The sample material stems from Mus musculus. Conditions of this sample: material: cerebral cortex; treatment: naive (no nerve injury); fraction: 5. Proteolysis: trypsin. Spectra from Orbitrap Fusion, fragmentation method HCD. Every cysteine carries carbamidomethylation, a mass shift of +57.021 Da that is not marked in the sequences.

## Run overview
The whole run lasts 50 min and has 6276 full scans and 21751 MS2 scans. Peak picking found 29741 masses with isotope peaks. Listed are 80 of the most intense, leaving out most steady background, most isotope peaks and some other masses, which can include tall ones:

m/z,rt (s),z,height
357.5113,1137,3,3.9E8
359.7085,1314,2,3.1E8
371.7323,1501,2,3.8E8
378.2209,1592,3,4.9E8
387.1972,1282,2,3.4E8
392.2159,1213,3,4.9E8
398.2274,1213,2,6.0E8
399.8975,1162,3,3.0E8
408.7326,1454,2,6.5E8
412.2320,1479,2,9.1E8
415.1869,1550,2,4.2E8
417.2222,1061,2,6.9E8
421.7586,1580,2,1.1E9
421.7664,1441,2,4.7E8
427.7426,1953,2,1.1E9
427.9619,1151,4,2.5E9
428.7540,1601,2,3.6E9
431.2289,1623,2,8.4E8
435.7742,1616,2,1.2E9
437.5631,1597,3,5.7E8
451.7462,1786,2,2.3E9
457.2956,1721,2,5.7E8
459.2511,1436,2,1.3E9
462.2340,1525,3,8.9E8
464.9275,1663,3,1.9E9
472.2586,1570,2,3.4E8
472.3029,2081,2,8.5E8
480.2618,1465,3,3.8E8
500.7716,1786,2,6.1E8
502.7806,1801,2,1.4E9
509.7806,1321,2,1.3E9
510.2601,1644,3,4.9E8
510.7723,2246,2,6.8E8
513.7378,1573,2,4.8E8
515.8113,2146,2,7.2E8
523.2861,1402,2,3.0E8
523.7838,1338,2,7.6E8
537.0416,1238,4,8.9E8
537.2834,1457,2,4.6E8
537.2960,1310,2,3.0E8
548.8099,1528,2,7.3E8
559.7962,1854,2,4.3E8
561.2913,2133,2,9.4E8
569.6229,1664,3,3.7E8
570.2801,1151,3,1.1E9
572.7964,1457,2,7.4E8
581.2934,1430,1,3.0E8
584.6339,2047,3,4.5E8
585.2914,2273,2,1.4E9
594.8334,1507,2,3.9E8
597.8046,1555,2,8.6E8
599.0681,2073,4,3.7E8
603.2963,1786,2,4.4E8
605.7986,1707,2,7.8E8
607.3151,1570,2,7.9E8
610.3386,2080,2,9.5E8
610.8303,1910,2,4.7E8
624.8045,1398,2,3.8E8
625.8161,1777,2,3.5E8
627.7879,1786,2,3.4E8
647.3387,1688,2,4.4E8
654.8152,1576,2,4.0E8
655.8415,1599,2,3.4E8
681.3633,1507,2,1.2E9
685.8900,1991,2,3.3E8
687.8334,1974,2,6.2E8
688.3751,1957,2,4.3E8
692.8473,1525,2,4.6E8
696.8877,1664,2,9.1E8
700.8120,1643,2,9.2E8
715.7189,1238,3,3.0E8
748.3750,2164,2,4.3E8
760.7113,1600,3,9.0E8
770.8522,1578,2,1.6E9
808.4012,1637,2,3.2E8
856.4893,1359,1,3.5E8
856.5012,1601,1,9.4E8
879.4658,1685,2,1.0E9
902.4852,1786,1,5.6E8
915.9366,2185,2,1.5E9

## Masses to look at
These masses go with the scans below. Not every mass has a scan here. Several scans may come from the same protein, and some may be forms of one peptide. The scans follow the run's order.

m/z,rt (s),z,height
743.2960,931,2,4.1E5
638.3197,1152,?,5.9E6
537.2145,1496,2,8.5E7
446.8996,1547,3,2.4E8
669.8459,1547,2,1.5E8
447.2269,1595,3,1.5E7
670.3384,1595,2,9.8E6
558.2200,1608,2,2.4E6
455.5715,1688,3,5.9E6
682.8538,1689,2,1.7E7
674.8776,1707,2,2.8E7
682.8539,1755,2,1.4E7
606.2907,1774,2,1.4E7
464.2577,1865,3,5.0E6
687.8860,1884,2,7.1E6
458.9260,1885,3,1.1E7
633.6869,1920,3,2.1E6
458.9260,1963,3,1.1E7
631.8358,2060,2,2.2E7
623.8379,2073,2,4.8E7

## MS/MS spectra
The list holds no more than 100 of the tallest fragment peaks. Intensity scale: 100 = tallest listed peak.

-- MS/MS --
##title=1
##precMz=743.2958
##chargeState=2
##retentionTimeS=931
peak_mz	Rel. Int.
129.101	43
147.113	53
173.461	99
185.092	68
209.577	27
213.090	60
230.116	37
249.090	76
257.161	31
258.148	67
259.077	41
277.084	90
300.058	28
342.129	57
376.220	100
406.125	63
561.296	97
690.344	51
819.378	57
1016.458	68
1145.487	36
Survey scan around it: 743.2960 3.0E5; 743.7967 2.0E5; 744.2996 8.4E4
Call: M[Oxidation]EENM[Oxidation]EEGQTQK
Estimated probability: 0.99
Source protein: Neuronal membrane glycoprotein M6-a (Gpm6a, P35802)
Fragment matches:
376.220 y3
561.296 y5
277.084 b2
249.090 a2
1016.458 y9-64
258.148 y2-17
406.125 b3
819.378 y7
342.129 b3-64
147.113 y1
690.344 y6
129.101 y1-18
259.077 b2-18
257.161 y2-18

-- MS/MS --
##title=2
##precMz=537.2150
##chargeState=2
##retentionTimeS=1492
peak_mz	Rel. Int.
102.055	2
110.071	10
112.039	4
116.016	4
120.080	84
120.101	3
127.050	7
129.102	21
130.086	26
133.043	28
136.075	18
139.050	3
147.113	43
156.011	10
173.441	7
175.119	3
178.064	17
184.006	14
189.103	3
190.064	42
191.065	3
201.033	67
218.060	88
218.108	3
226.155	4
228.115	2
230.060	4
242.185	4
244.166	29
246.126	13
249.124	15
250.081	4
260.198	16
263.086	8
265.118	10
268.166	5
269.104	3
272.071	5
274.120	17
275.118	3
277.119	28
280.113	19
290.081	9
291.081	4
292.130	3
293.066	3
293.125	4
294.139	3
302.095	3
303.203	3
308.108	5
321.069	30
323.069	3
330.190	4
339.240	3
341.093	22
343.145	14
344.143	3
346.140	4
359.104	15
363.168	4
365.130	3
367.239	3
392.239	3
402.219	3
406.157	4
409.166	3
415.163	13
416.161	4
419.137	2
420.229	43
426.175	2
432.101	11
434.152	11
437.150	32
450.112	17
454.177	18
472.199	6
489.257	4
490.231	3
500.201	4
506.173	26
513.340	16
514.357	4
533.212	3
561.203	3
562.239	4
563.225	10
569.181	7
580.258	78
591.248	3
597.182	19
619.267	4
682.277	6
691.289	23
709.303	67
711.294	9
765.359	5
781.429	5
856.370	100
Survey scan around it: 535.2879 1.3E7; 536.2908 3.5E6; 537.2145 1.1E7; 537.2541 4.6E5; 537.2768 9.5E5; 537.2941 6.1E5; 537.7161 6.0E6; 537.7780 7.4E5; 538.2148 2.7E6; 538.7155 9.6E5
Call: GCFECCIK
Estimated probability: 0.99
Source protein: Neuronal membrane glycoprotein M6-a (Gpm6a, P35802) (or a close relative)
Fragment matches:
856.370 y6
218.060 b2
120.080 imm F
580.258 y4
709.303 y5
420.229 y3
147.113 y1
190.064 a2
437.150 int. CFE
321.069 int. CC
277.119 int. FE
133.043 imm C(cam)
130.086 y1-17
691.289 y5-18
129.102 y1-18
280.113 int. CF-28
597.182 int. CFEC
450.112 int. ECC
274.120 int. CI
260.198 y2
249.124 int. FE-28
246.126 int. CI-28
434.152 int. CCI
432.101 int. ECC-18
290.081 int. EC
308.108 int. CF
272.071 int. EC-18
242.185 y2-18
365.130 b3
191.065 a2 isotope
402.219 y3-18
419.137 int. CFE-18
102.055 imm E

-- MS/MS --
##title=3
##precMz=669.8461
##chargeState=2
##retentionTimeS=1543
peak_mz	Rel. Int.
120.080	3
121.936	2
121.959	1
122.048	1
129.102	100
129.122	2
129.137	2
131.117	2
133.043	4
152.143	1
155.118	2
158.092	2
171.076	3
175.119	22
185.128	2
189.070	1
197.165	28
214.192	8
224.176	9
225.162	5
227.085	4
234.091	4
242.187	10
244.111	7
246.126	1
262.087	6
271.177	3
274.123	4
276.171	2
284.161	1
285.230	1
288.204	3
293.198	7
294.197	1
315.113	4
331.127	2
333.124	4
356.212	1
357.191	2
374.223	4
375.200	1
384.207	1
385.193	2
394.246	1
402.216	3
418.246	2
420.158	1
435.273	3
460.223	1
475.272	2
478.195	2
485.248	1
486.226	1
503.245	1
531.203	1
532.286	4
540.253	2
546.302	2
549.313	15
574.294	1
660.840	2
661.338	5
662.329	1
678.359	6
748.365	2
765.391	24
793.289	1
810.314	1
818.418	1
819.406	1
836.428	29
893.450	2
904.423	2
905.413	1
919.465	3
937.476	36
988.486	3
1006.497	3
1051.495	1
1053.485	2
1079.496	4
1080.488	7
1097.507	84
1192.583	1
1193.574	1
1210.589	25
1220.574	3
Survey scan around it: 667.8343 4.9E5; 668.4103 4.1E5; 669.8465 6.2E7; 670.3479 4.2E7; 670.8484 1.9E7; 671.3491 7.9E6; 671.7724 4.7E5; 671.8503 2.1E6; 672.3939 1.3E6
Call: KICTASENFLR
Estimated probability: 0.99
Source protein: Neuronal membrane glycoprotein M6-a (Gpm6a, P35802)
Fragment matches:
1097.507 y9
937.476 y8
836.428 y7
1210.589 y10
765.391 y6
175.119 y1
549.313 y4
242.187 b2
224.176 b2-18
214.192 a2
1080.488 y9-17
678.359 y5
262.087 int. CT
661.338 b6
225.162 b2-17
374.223 a3
315.113 int. CTA-18
234.091 int. CT-28
1079.496 y9-18
333.124 int. CTA
532.286 y4-17
133.043 imm C(cam)
274.123 int. IC
435.273 y3
288.204 y2
271.177 y2-17
120.080 imm F
402.216 b3
919.465 y8-18
158.092 y1-17
385.193 b3-17
418.246 y3-17
331.127 int. SEN
660.840 precursor-18^2
478.195 int. SENF
540.253 y9-18^2
904.423 b8
748.365 y6-17
819.406 y7-17
1193.574 y10-17
384.207 b3-18
246.126 int. IC-28
1192.583 y10-18
420.158 int. CTAS
818.418 y7-18
1051.495 b9

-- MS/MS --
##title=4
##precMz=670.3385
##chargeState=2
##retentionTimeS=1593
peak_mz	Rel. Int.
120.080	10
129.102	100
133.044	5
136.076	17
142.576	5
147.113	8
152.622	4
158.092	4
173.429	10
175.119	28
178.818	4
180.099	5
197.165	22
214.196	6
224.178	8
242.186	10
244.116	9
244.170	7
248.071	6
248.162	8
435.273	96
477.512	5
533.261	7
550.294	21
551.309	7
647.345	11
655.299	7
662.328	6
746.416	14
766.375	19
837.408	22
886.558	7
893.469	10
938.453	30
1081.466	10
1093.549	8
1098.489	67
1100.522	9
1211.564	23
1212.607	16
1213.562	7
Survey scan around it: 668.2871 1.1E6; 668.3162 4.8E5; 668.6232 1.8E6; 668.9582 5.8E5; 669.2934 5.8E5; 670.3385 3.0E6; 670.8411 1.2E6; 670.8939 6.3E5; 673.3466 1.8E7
Relative to scan 3, this peptide measures about 0.98 Da heavier. Shared peaks include scan 3's b2, y1 and y3. Shifted by that mass: that scan's y4 to 550.294, y6 to 766.375, y7 to 837.408, y8 to 938.453, y9 to 1098.489.
Call: KICTASEN[Deamidated]FLR
Estimated probability: 0.99
Source protein: Neuronal membrane glycoprotein M6-a (Gpm6a, P35802)
Fragment matches:
435.273 y3
1098.489 y9
938.453 y8
175.119 y1
1211.564 y10
837.408 y7
550.294 y4
766.375 y6
1081.466 y9-17
120.080 imm F
242.186 b2
224.178 b2-18
214.196 a2
133.044 imm C(cam)
158.092 y1-17

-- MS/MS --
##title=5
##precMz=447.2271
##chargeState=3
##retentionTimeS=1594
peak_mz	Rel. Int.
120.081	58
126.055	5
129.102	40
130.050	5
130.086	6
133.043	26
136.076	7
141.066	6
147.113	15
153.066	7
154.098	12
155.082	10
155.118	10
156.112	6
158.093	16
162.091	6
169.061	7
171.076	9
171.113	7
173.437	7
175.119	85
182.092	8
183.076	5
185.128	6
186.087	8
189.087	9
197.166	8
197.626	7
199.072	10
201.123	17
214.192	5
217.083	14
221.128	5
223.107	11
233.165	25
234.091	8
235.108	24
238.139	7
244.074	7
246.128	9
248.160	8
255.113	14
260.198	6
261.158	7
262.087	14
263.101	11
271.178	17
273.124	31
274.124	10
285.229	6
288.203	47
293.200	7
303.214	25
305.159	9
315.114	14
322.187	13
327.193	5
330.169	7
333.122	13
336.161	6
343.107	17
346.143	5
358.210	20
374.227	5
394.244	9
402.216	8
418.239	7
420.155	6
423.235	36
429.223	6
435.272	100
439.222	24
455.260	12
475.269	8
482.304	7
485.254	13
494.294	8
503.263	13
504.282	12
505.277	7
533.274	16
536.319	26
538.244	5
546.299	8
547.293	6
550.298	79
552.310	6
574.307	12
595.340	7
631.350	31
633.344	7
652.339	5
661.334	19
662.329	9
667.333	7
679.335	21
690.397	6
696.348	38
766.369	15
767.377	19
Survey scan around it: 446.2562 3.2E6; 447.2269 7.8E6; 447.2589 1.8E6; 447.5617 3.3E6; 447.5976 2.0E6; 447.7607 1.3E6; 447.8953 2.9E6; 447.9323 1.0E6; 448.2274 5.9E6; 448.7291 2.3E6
The same neutral mass as scan 4, in a different charge state and at about the same time. Shared peaks include that scan's y1, y3, y4 and y6.
Call: KICTASEN[Deamidated]FLR
Estimated probability: 0.99
Source protein: Neuronal membrane glycoprotein M6-a (Gpm6a, P35802)
Fragment matches:
435.272 y3
175.119 y1
550.298 y4
120.081 imm F
288.203 y2
133.043 imm C(cam)
679.335 y5
661.334 b6
271.178 y2-17
533.274 y4-17
158.093 y1-17
766.369 y6
315.114 int. CTA-18
485.254 b4-18
503.263 b4
333.122 int. CTA
574.307 b5
475.269 a4
402.216 b3
418.239 y3-17
420.155 int. CTAS
214.192 a2
374.227 a3

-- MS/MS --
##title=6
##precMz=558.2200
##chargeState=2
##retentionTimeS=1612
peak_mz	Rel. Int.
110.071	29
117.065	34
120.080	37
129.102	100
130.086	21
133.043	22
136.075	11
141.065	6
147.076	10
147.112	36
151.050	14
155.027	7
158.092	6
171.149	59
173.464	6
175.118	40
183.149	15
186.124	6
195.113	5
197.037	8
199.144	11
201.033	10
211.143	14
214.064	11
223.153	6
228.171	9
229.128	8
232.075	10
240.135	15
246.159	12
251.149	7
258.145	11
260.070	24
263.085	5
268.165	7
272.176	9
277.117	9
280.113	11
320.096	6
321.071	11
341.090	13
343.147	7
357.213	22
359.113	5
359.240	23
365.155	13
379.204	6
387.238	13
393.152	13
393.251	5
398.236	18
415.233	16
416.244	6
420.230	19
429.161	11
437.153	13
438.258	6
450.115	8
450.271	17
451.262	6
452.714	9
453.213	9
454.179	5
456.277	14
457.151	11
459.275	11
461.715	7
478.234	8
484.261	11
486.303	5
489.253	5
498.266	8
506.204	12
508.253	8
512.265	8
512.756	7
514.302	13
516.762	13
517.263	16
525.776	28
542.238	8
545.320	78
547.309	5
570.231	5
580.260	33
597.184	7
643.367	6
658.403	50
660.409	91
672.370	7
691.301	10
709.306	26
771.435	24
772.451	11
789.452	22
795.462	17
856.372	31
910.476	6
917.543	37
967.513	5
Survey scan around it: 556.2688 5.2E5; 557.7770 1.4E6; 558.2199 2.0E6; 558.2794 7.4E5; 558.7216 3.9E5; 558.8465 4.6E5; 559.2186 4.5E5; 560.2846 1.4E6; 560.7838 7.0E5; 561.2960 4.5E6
Compared with scan 2, the neutral mass is about 42.01 Da heavier. Shared peaks include that scan's y1, y3, y4, y5 and y6. Moved by the same mass: that scan's b2 to 260.070.
Call: [Acetyl]-GCFECCIK
Estimated probability: 0.99
Source protein: Neuronal membrane glycoprotein M6-a (Gpm6a, P35802) (or a close relative)
Fragment matches:
129.102 y1-18
120.080 imm F
147.112 y1
580.260 y4
856.372 y6
709.306 y5
260.070 b2
133.043 imm C(cam)
130.086 y1-17
420.230 y3
232.075 a2

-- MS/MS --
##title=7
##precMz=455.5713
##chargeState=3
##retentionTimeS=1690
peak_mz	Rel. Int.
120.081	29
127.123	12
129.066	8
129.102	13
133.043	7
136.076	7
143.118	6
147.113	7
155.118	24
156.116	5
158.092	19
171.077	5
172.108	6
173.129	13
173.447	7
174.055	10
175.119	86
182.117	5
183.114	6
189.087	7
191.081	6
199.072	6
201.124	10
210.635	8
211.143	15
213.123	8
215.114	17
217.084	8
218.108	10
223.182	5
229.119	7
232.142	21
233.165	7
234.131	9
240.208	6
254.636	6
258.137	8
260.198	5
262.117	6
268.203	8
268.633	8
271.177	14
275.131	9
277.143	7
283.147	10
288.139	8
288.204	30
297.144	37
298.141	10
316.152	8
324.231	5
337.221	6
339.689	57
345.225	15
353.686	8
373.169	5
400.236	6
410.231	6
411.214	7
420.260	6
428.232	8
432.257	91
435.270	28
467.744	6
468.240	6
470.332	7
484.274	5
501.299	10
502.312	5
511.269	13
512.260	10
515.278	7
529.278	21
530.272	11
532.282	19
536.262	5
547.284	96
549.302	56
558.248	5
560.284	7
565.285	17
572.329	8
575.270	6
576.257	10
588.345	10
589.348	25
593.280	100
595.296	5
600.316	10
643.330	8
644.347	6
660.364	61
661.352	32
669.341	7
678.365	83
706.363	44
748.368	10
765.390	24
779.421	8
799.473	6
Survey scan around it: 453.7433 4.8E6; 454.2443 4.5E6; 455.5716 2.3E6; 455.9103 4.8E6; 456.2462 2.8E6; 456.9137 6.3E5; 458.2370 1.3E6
Relative to scan 3, this peptide measures about 26.01 Da heavier. Shared peaks include that scan's y1, y2, y3, y5 and y6. Moved by the same mass: scan 3's b2 to 268.203, b3 to 428.232.
Call: [Delta:H(2)C(2)]-KICTASENFLR
Estimated probability: 0.85
Source protein: Neuronal membrane glycoprotein M6-a (Gpm6a, P35802)
Fragment matches:
175.119 y1
678.365 y5
339.689 y5^2
288.204 y2
120.081 imm F
435.270 y3
765.390 y6
155.118 b1
529.278 b4
158.092 y1-17
532.282 y4-17
271.177 y2-17
511.269 b4-18
127.123 a1
512.260 b4-17
748.368 y6-17
600.316 b5
268.203 b2
428.232 b3
669.341 b6-18
411.214 b3-17
133.043 imm C(cam)
240.208 a2
400.236 a3

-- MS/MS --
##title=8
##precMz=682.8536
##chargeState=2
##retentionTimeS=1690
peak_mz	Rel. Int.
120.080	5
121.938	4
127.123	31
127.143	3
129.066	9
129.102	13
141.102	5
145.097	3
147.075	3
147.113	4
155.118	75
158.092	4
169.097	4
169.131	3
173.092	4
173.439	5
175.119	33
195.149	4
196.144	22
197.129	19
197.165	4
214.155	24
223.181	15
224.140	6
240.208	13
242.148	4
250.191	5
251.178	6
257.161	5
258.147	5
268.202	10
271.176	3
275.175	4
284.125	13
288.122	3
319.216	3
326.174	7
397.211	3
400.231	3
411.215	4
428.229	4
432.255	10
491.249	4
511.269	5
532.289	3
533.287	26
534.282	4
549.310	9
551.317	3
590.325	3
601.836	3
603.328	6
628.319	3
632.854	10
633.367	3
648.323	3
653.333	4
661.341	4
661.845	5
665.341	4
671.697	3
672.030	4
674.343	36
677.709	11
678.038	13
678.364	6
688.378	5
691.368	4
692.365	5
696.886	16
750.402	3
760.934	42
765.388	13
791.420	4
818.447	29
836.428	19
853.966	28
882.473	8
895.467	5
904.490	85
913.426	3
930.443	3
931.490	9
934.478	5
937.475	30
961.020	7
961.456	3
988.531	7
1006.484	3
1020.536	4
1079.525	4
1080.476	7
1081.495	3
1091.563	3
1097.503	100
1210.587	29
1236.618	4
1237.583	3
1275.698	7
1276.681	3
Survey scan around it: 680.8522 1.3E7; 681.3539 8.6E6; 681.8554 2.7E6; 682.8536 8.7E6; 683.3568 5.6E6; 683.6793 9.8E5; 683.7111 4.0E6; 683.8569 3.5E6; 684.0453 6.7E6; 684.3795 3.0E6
The same neutral mass as scan 7, at another charge and at about the same time. The peaks in common include scan 7's b1, b2, b3, y1, y5 and y6.
Call: [Delta:H(2)C(2)]-KICTASENFLR
Estimated probability: 0.90
Source protein: Neuronal membrane glycoprotein M6-a (Gpm6a, P35802)
Fragment matches:
1097.503 y9
155.118 b1
674.343 precursor-17^2
175.119 y1
127.123 a1
937.475 y8
1210.587 y10
836.428 y7
765.388 y6
240.208 a2
268.202 b2
549.310 y4
1080.476 y9-17
678.364 y5
251.178 b2-17
511.269 b4-18
120.080 imm F
250.191 b2-18
158.092 y1-17
173.092 int. TA
428.229 b3
532.289 y4-17
400.231 a3
145.097 int. TA-28
271.176 y2-17
930.443 b8

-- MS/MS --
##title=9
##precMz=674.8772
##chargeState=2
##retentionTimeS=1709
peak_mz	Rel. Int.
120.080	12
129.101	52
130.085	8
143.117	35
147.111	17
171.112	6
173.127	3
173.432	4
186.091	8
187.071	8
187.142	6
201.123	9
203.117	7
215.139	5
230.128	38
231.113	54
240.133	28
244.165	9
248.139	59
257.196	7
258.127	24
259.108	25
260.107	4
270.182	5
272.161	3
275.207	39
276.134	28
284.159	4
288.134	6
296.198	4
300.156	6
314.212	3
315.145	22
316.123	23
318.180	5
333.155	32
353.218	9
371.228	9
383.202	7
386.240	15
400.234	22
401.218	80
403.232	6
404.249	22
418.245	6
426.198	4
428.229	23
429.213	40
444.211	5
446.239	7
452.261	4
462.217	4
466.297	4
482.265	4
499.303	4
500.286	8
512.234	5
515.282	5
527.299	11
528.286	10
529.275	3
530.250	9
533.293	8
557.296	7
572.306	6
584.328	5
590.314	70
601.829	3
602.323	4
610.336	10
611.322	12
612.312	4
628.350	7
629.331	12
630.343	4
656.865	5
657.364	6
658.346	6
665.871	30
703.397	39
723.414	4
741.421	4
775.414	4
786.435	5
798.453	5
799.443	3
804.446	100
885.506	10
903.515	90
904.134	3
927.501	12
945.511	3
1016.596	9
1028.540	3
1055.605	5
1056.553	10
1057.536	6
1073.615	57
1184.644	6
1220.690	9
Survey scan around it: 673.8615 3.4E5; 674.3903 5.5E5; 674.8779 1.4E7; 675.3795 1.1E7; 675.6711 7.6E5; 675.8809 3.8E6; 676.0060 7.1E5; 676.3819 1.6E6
Call: QFGIVTIGEEKK
Estimated probability: 0.99
Source protein: Neuronal membrane glycoprotein M6-a (Gpm6a, P35802)
Fragment matches:
804.446 y7
903.515 y8
590.314 y5
248.139 a2
1073.615 y10
129.101 y1-18
429.213 b4-17
275.207 y2
703.397 y6
143.117 int. GI-28
333.155 b3
665.871 precursor-18^2
276.134 b2
259.108 b2-17
428.229 b4-18
404.249 y3
315.145 b3-18
147.111 y1
386.240 y3-18
927.501 b9-18
120.080 imm F
629.331 b6-17
527.299 b5-18
528.286 b5-17
885.506 y8-18
1016.596 y9
371.228 int. GIVT
201.123 int. VT
1220.690 y11
500.286 y9-17^2
130.085 y1-17
187.071 int. GE
533.293 y4
628.350 b6-18
257.196 y2-18
446.239 b4
187.142 int. TI-28
572.306 y5-18
300.156 int. IGE
418.245 a4
171.112 int. GI
318.180 int. FGI
215.139 int. TI
270.182 int. GIV
786.435 y7-18
444.211 int. GEEK
515.282 y4-18
798.453 b8-18
1055.605 y10-18
452.261 y8^2
601.829 b11^2
272.161 int. TIG
173.127 int. VT-28
945.511 b9

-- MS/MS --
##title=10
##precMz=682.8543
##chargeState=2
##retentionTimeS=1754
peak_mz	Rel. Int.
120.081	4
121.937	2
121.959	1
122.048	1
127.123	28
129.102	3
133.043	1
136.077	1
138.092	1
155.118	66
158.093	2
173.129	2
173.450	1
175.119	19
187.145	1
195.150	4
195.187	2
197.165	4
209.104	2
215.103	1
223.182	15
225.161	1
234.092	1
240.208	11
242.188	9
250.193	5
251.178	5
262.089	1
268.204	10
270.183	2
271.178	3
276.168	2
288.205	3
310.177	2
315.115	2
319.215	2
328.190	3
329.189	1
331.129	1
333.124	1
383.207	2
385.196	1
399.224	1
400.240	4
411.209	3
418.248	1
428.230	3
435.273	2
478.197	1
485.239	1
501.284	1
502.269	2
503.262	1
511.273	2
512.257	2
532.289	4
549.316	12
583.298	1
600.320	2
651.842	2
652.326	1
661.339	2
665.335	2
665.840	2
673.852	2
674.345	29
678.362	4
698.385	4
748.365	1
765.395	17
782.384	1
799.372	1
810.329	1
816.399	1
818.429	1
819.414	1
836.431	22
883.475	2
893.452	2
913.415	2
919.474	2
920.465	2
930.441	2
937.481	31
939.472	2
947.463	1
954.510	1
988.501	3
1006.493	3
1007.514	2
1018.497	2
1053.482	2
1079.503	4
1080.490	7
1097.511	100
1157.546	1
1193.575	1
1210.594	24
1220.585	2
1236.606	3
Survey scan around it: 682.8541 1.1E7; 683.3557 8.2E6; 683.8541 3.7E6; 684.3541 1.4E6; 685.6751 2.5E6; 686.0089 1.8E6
The same precursor as scan 8. Recurring here: that scan's y1, y4, y5, y6, y7, y8, y9 and y10.
Call: [Delta:H(2)C(2)]-KICTASENFLR
Estimated probability: 0.90
Source protein: Neuronal membrane glycoprotein M6-a (Gpm6a, P35802)
Fragment matches:
1097.511 y9
155.118 b1
937.481 y8
674.345 precursor-17^2
127.123 a1
1210.594 y10
836.431 y7
175.119 y1
765.395 y6
549.316 y4
240.208 a2
268.204 b2
1080.490 y9-17
251.178 b2-17
250.193 b2-18
1079.503 y9-18
120.081 imm F
678.362 y5
400.240 a3
532.289 y4-17
288.205 y2
428.230 b3
411.209 b3-17
271.178 y2-17
435.273 y3
158.093 y1-17
919.474 y8-18
930.441 b8
661.339 y5-17
600.320 b5
511.273 b4-18
913.415 b8-17
512.257 b4-17
673.852 precursor-18^2
315.115 int. CTA-18
133.043 imm C(cam)
583.298 b5-17
816.399 b7
418.248 y3-17
234.092 int. CT-28
748.365 y6-17
331.129 int. SEN
799.372 b7-17
333.124 int. CTA
262.089 int. CT
478.197 int. SENF
1193.575 y10-17
818.429 y7-18
819.414 y7-17

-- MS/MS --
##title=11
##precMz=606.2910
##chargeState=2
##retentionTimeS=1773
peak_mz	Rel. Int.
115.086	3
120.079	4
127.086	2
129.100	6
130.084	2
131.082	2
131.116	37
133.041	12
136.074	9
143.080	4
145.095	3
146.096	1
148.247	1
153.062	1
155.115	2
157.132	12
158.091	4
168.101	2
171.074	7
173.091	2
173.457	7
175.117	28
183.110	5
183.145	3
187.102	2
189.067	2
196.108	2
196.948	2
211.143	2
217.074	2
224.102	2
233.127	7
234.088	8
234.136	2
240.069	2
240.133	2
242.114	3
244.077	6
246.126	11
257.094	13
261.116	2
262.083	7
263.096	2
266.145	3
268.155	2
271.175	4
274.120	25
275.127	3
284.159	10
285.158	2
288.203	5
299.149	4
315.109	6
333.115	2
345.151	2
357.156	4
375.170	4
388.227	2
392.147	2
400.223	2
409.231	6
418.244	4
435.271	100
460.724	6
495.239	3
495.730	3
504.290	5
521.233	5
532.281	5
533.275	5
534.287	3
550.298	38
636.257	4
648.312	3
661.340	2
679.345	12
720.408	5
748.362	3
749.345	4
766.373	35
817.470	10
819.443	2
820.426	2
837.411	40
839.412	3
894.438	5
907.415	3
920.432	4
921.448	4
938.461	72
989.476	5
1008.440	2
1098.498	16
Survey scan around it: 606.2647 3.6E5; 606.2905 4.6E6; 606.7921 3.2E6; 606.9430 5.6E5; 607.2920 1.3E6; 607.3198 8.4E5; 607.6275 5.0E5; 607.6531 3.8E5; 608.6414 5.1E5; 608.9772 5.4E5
Compared with scan 5, this peptide measures about 128.09 Da lighter. Shared peaks include scan 5's y1, y2, y3, y4, y5 and y6. Shifted by that mass: scan 5's b3 to 274.120 (b2 here), b4 to 375.170 (b3 here).
Call: ICTASEN[Deamidated]FLR
Estimated probability: 0.99
Source protein: Neuronal membrane glycoprotein M6-a (Gpm6a, P35802)
Fragment matches:
435.271 y3
938.461 y8
837.411 y7
550.298 y4
766.373 y6
175.117 y1
274.120 b2
1098.498 y9
679.345 y5
246.126 a2
262.083 int. CT
460.724 y8-18^2
244.077 int. CT-18
288.203 y2
533.275 y4-17
418.244 y3-17
357.156 b3-18
120.079 imm F
158.091 y1-17
375.170 b3
271.175 y2-17
749.345 y6-17
145.095 int. TA-28
748.362 y6-18
173.091 int. TA
392.147 int. EN[Deamidated]F

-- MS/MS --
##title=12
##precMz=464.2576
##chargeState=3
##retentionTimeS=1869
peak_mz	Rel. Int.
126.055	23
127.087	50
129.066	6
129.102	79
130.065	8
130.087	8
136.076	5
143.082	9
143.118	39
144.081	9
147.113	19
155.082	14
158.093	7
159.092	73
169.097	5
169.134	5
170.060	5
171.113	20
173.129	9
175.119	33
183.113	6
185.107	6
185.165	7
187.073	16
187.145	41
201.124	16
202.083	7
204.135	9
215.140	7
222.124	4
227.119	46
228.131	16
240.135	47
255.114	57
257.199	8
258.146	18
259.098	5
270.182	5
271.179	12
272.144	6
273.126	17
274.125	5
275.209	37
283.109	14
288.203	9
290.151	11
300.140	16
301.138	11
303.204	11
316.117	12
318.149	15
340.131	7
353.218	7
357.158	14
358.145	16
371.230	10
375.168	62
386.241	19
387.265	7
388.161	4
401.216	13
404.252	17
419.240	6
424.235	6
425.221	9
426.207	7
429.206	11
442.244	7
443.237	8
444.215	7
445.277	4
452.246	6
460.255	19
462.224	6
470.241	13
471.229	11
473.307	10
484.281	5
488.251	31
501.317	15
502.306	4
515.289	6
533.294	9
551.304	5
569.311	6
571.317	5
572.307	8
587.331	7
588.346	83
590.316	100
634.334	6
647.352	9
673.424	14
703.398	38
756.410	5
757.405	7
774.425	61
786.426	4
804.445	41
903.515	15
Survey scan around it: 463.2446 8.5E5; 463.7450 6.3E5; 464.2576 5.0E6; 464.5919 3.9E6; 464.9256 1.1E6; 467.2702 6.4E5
Relative to scan 9, this peptide measures about 42.01 Da heavier. Shared peaks include that scan's y1, y2, y3, y4, y5, y6, y7 and y8. Moved by the same mass: that scan's b2 to 318.149, b3 to 375.168, b4 to 488.251.
Call: [Acetyl]-QFGIVTIGEEKK
Estimated probability: 0.50
Source protein: Neuronal membrane glycoprotein M6-a (Gpm6a, P35802), if the peptide is right
Fragment matches:
590.316 y5
129.102 y1-18
375.168 b3
804.445 y7
703.398 y6
275.209 y2
488.251 b4
460.255 a4
386.241 y3-18
147.113 y1
258.146 y4-18^2
404.252 y3
358.145 b3-17
903.515 y8
318.149 b2
357.158 b3-18
470.241 b4-18
316.117 int. GEE
290.151 a2
471.229 b4-17
371.230 int. GIVT
143.082 a1
533.294 y4
130.087 y1-17
572.307 y5-18
257.199 y2-18
569.311 b5-18
515.289 y4-18
270.182 int. GIV

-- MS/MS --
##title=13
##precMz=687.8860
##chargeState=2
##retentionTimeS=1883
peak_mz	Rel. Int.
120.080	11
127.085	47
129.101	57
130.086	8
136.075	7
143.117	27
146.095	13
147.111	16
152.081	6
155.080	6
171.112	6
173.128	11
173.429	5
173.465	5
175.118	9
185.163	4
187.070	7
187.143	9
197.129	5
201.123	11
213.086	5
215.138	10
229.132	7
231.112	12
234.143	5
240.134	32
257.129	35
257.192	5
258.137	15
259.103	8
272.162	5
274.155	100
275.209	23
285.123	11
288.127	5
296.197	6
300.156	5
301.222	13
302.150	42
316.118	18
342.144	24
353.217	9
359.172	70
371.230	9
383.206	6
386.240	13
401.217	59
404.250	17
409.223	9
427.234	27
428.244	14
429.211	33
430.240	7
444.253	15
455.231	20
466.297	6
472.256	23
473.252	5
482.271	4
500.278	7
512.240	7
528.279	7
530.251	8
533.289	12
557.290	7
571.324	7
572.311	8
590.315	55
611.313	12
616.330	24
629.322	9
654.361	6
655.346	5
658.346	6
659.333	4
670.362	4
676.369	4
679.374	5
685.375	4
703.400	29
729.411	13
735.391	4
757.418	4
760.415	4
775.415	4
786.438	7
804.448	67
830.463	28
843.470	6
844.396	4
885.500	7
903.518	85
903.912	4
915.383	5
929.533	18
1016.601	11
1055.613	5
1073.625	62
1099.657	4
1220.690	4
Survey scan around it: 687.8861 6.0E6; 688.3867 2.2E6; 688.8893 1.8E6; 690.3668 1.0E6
Relative to scan 9, the neutral mass is about 26.02 Da heavier. The peaks in common include that scan's y4, y5, y6, y7, y8, y9, y10 and y11. Moved by the same mass: scan 9's b2 to 302.150, b3 to 359.172, b4 to 472.256.
Call: [Delta:H(2)C(2)]-QFGIVTIGEEKK
Estimated probability: 0.90
Source protein: Neuronal membrane glycoprotein M6-a (Gpm6a, P35802)
Fragment matches:
274.155 a2
903.518 y8
359.172 b3
804.448 y7
1073.625 y10
129.101 y1-18
590.315 y5
127.085 a1
302.150 b2
703.400 y6
143.117 int. GI-28
342.144 b3-17
275.209 y2
472.256 b4
455.231 b4-17
404.250 y3
147.111 y1
386.240 y3-18
533.289 y4
120.080 imm F
201.123 int. VT
1016.601 y9
285.123 b2-17
173.128 int. VT-28
215.138 int. TI
371.230 int. GIVT
187.143 int. TI-28
130.086 y1-17
571.324 b5
786.438 y7-18
187.070 int. GE
885.500 y8-18
155.080 b1
654.361 b6-18
171.112 int. GI
655.346 b6-17
679.374 precursor-17^2
1055.613 y10-18
197.129 int. TI-18
300.156 int. IGE
272.162 int. TIG
1220.690 y11

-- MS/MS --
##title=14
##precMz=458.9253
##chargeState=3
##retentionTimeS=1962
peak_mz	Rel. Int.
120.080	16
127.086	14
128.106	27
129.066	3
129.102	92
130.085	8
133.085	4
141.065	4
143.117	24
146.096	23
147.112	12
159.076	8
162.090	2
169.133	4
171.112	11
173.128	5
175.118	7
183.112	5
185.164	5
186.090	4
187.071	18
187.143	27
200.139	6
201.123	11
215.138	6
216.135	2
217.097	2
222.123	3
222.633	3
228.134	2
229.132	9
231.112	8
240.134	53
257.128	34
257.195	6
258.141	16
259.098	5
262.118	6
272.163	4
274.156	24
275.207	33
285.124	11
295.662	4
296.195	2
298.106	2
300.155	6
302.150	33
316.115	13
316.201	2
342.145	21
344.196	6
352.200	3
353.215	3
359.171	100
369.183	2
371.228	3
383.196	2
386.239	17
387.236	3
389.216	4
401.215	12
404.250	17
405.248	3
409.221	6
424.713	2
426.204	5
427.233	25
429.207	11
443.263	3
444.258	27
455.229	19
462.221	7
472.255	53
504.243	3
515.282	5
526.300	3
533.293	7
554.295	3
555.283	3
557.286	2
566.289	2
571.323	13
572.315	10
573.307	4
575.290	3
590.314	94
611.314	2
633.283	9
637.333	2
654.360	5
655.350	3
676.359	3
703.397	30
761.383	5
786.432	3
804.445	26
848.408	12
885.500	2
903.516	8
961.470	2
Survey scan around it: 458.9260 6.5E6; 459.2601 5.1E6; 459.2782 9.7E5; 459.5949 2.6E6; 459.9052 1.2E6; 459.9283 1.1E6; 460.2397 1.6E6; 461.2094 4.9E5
The same neutral mass as scan 13, in a different charge state. The peaks in common include scan 13's y1, y2, y3, y4, y5, y6, y7 and y8.
Call: [Delta:H(2)C(2)]-QFGIVTIGEEKK
Estimated probability: 0.90
Source protein: Neuronal membrane glycoprotein M6-a (Gpm6a, P35802)
Fragment matches:
359.171 b3
590.314 y5
129.102 y1-18
472.255 b4
302.150 b2
275.207 y2
703.397 y6
187.143 int. TI-28
444.258 a4
804.445 y7
143.117 int. GI-28
274.156 a2
342.145 b3-17
455.229 b4-17
187.071 int. GE
386.239 y3-18
404.250 y3
120.080 imm F
127.086 a1
571.323 b5
316.115 int. GEE
147.112 y1
201.123 int. VT
285.124 b2-17
171.112 int. GI
159.076 int. GE-28
130.085 y1-17
903.516 y8
533.293 y4
300.155 int. IGE
257.195 y2-18
215.138 int. TI
173.128 int. VT-28
183.112 int. VT-18
515.282 y4-18
654.360 b6-18
295.662 y5^2
554.295 b5-17
352.200 y6^2
371.228 int. GIVT
655.350 b6-17
786.432 y7-18
885.500 y8-18

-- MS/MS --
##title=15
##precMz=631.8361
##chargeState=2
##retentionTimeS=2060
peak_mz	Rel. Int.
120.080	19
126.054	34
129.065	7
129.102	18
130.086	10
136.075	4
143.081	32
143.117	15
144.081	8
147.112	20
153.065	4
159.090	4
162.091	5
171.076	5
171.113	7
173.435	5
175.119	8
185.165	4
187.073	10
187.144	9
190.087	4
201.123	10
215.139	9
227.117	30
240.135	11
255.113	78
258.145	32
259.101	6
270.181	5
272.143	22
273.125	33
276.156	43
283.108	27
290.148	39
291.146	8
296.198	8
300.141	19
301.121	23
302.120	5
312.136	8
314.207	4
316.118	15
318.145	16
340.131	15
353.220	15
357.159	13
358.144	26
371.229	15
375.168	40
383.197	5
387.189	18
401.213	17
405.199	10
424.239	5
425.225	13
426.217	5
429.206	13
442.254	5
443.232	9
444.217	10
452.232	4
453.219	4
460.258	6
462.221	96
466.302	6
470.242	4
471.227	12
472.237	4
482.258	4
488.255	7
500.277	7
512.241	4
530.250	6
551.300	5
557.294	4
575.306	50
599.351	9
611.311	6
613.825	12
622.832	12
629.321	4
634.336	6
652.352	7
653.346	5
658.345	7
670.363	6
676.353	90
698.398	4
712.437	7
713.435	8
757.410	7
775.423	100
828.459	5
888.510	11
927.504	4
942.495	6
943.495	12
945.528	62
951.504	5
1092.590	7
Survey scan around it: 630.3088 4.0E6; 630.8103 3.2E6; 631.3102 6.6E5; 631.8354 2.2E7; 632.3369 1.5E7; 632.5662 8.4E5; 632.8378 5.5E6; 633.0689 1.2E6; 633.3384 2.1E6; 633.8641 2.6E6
Call: [Acetyl]-QFGIVTIGEEK
Estimated probability: 0.80
Source protein: Neuronal membrane glycoprotein M6-a (Gpm6a, P35802), if the peptide is right
Fragment matches:
775.423 y7
462.221 y4
676.353 y6
945.528 y9
575.306 y5
276.156 y2
375.168 b3
290.148 a2
258.145 y2-18
143.081 a1
358.144 b3-17
301.121 b2-17
147.112 y1
120.080 imm F
129.102 y1-18
387.189 y3-18
318.145 b2
143.117 int. GI-28
371.229 int. GIVT
357.159 b3-18
622.832 precursor-18^2
471.227 b4-17
888.510 y8
201.123 int. VT
405.199 y3
187.073 int. GE
130.086 y1-17
215.139 int. TI
187.144 int. TI-28
296.198 int. IVT-18
171.113 int. GI
1092.590 y10
757.410 y7-18
488.255 b4
658.345 y6-18
460.258 a4
670.363 b6-18
171.076 b1
270.181 int. GIV
557.294 y5-18
470.242 b4-18
314.207 int. IVT

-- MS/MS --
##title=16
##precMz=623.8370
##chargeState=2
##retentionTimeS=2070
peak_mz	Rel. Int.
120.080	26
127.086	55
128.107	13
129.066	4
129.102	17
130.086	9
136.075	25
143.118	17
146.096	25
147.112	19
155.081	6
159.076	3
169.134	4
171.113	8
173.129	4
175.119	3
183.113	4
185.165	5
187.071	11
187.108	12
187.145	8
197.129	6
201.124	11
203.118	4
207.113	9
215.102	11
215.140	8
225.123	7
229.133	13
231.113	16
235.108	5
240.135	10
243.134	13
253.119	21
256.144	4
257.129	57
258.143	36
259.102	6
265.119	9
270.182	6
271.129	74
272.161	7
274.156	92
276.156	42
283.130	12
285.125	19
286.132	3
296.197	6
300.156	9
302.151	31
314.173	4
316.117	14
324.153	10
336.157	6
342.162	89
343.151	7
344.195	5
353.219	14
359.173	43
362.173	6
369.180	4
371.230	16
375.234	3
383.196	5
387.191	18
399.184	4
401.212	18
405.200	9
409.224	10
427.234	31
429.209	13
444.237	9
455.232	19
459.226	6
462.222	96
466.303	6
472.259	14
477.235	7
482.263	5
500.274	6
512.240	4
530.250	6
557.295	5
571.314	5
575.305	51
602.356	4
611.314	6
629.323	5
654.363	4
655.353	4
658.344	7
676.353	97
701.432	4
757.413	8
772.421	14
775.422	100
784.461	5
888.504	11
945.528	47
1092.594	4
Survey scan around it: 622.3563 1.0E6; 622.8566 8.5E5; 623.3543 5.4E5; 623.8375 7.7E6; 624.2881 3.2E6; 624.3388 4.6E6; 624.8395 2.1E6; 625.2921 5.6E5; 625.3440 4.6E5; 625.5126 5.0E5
Relative to scan 14, this peptide measures about 128.09 Da lighter. The peaks in common include scan 14's b2, b3, b4 and y1. Shifted by that mass: that scan's y3 to 276.156 (y2 here), y4 to 405.200 (y3 here), y5 to 462.222 (y4 here), y6 to 575.305 (y5 here), y7 to 676.353 (y6 here).
Call: [Delta:H(2)C(2)]-QFGIVTIGEEK
Estimated probability: 0.90
Source protein: Neuronal membrane glycoprotein M6-a (Gpm6a, P35802)
Fragment matches:
775.422 y7
676.353 y6
462.222 y4
274.156 a2
127.086 a1
575.305 y5
945.528 y9
359.173 b3
276.156 y2
258.143 y2-18
302.151 b2
120.080 imm F
285.125 b2-17
455.232 b4-17
147.112 y1
387.191 y3-18
143.118 int. GI-28
129.102 y1-18
371.230 int. GIVT
316.117 int. GEE
472.259 b4
201.124 int. VT
187.071 int. GE
888.504 y8
405.200 y3
130.086 y1-17
300.156 int. IGE
187.145 int. TI-28
171.113 int. GI
757.413 y7-18
215.140 int. TI
658.344 y6-18
272.161 int. TIG
270.182 int. GIV
197.129 int. TI-18
155.081 b1
557.295 y5-18
654.363 b6-18
183.113 int. VT-18
173.129 int. VT-28
655.353 b6-17
1092.594 y10
159.076 int. GE-28

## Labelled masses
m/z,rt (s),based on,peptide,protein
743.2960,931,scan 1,M[Oxidation]EENM[Oxidation]EEGQTQK,Gpm6a
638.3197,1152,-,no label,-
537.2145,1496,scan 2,GCFECCIK,Gpm6a (or a close relative)
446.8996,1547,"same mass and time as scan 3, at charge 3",KICTASENFLR,Gpm6a
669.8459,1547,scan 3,KICTASENFLR,Gpm6a
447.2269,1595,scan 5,KICTASEN[Deamidated]FLR,Gpm6a
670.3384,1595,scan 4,KICTASEN[Deamidated]FLR,Gpm6a
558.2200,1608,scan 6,[Acetyl]-GCFECCIK,Gpm6a (or a close relative)
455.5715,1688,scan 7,[Delta:H(2)C(2)]-KICTASENFLR,Gpm6a
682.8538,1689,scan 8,[Delta:H(2)C(2)]-KICTASENFLR,Gpm6a
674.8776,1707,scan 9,QFGIVTIGEEKK,Gpm6a
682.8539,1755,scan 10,[Delta:H(2)C(2)]-KICTASENFLR,Gpm6a
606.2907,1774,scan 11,ICTASEN[Deamidated]FLR,Gpm6a
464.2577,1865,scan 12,[Acetyl]-QFGIVTIGEEKK (uncertain),"Gpm6a, if the peptide is right"
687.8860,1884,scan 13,[Delta:H(2)C(2)]-QFGIVTIGEEKK,Gpm6a
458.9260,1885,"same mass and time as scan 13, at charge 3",[Delta:H(2)C(2)]-QFGIVTIGEEKK,Gpm6a
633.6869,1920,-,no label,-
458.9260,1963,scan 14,[Delta:H(2)C(2)]-QFGIVTIGEEKK,Gpm6a
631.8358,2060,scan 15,[Acetyl]-QFGIVTIGEEK (uncertain),"Gpm6a, if the peptide is right"
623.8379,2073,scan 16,[Delta:H(2)C(2)]-QFGIVTIGEEK,Gpm6a

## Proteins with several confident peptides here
- Scans 1, 2, 3, 4, 5, 6, 7, 8, 9, 10, 11, 13, 14 and 16: 6 peptides of Neuronal membrane glycoprotein M6-a (Gpm6a, P35802). These scans cover residues 1-20 and 179-200 of its 278 residues. 1 of the peptides could also come from a close relative. Scans 12 and 15 may belong here too.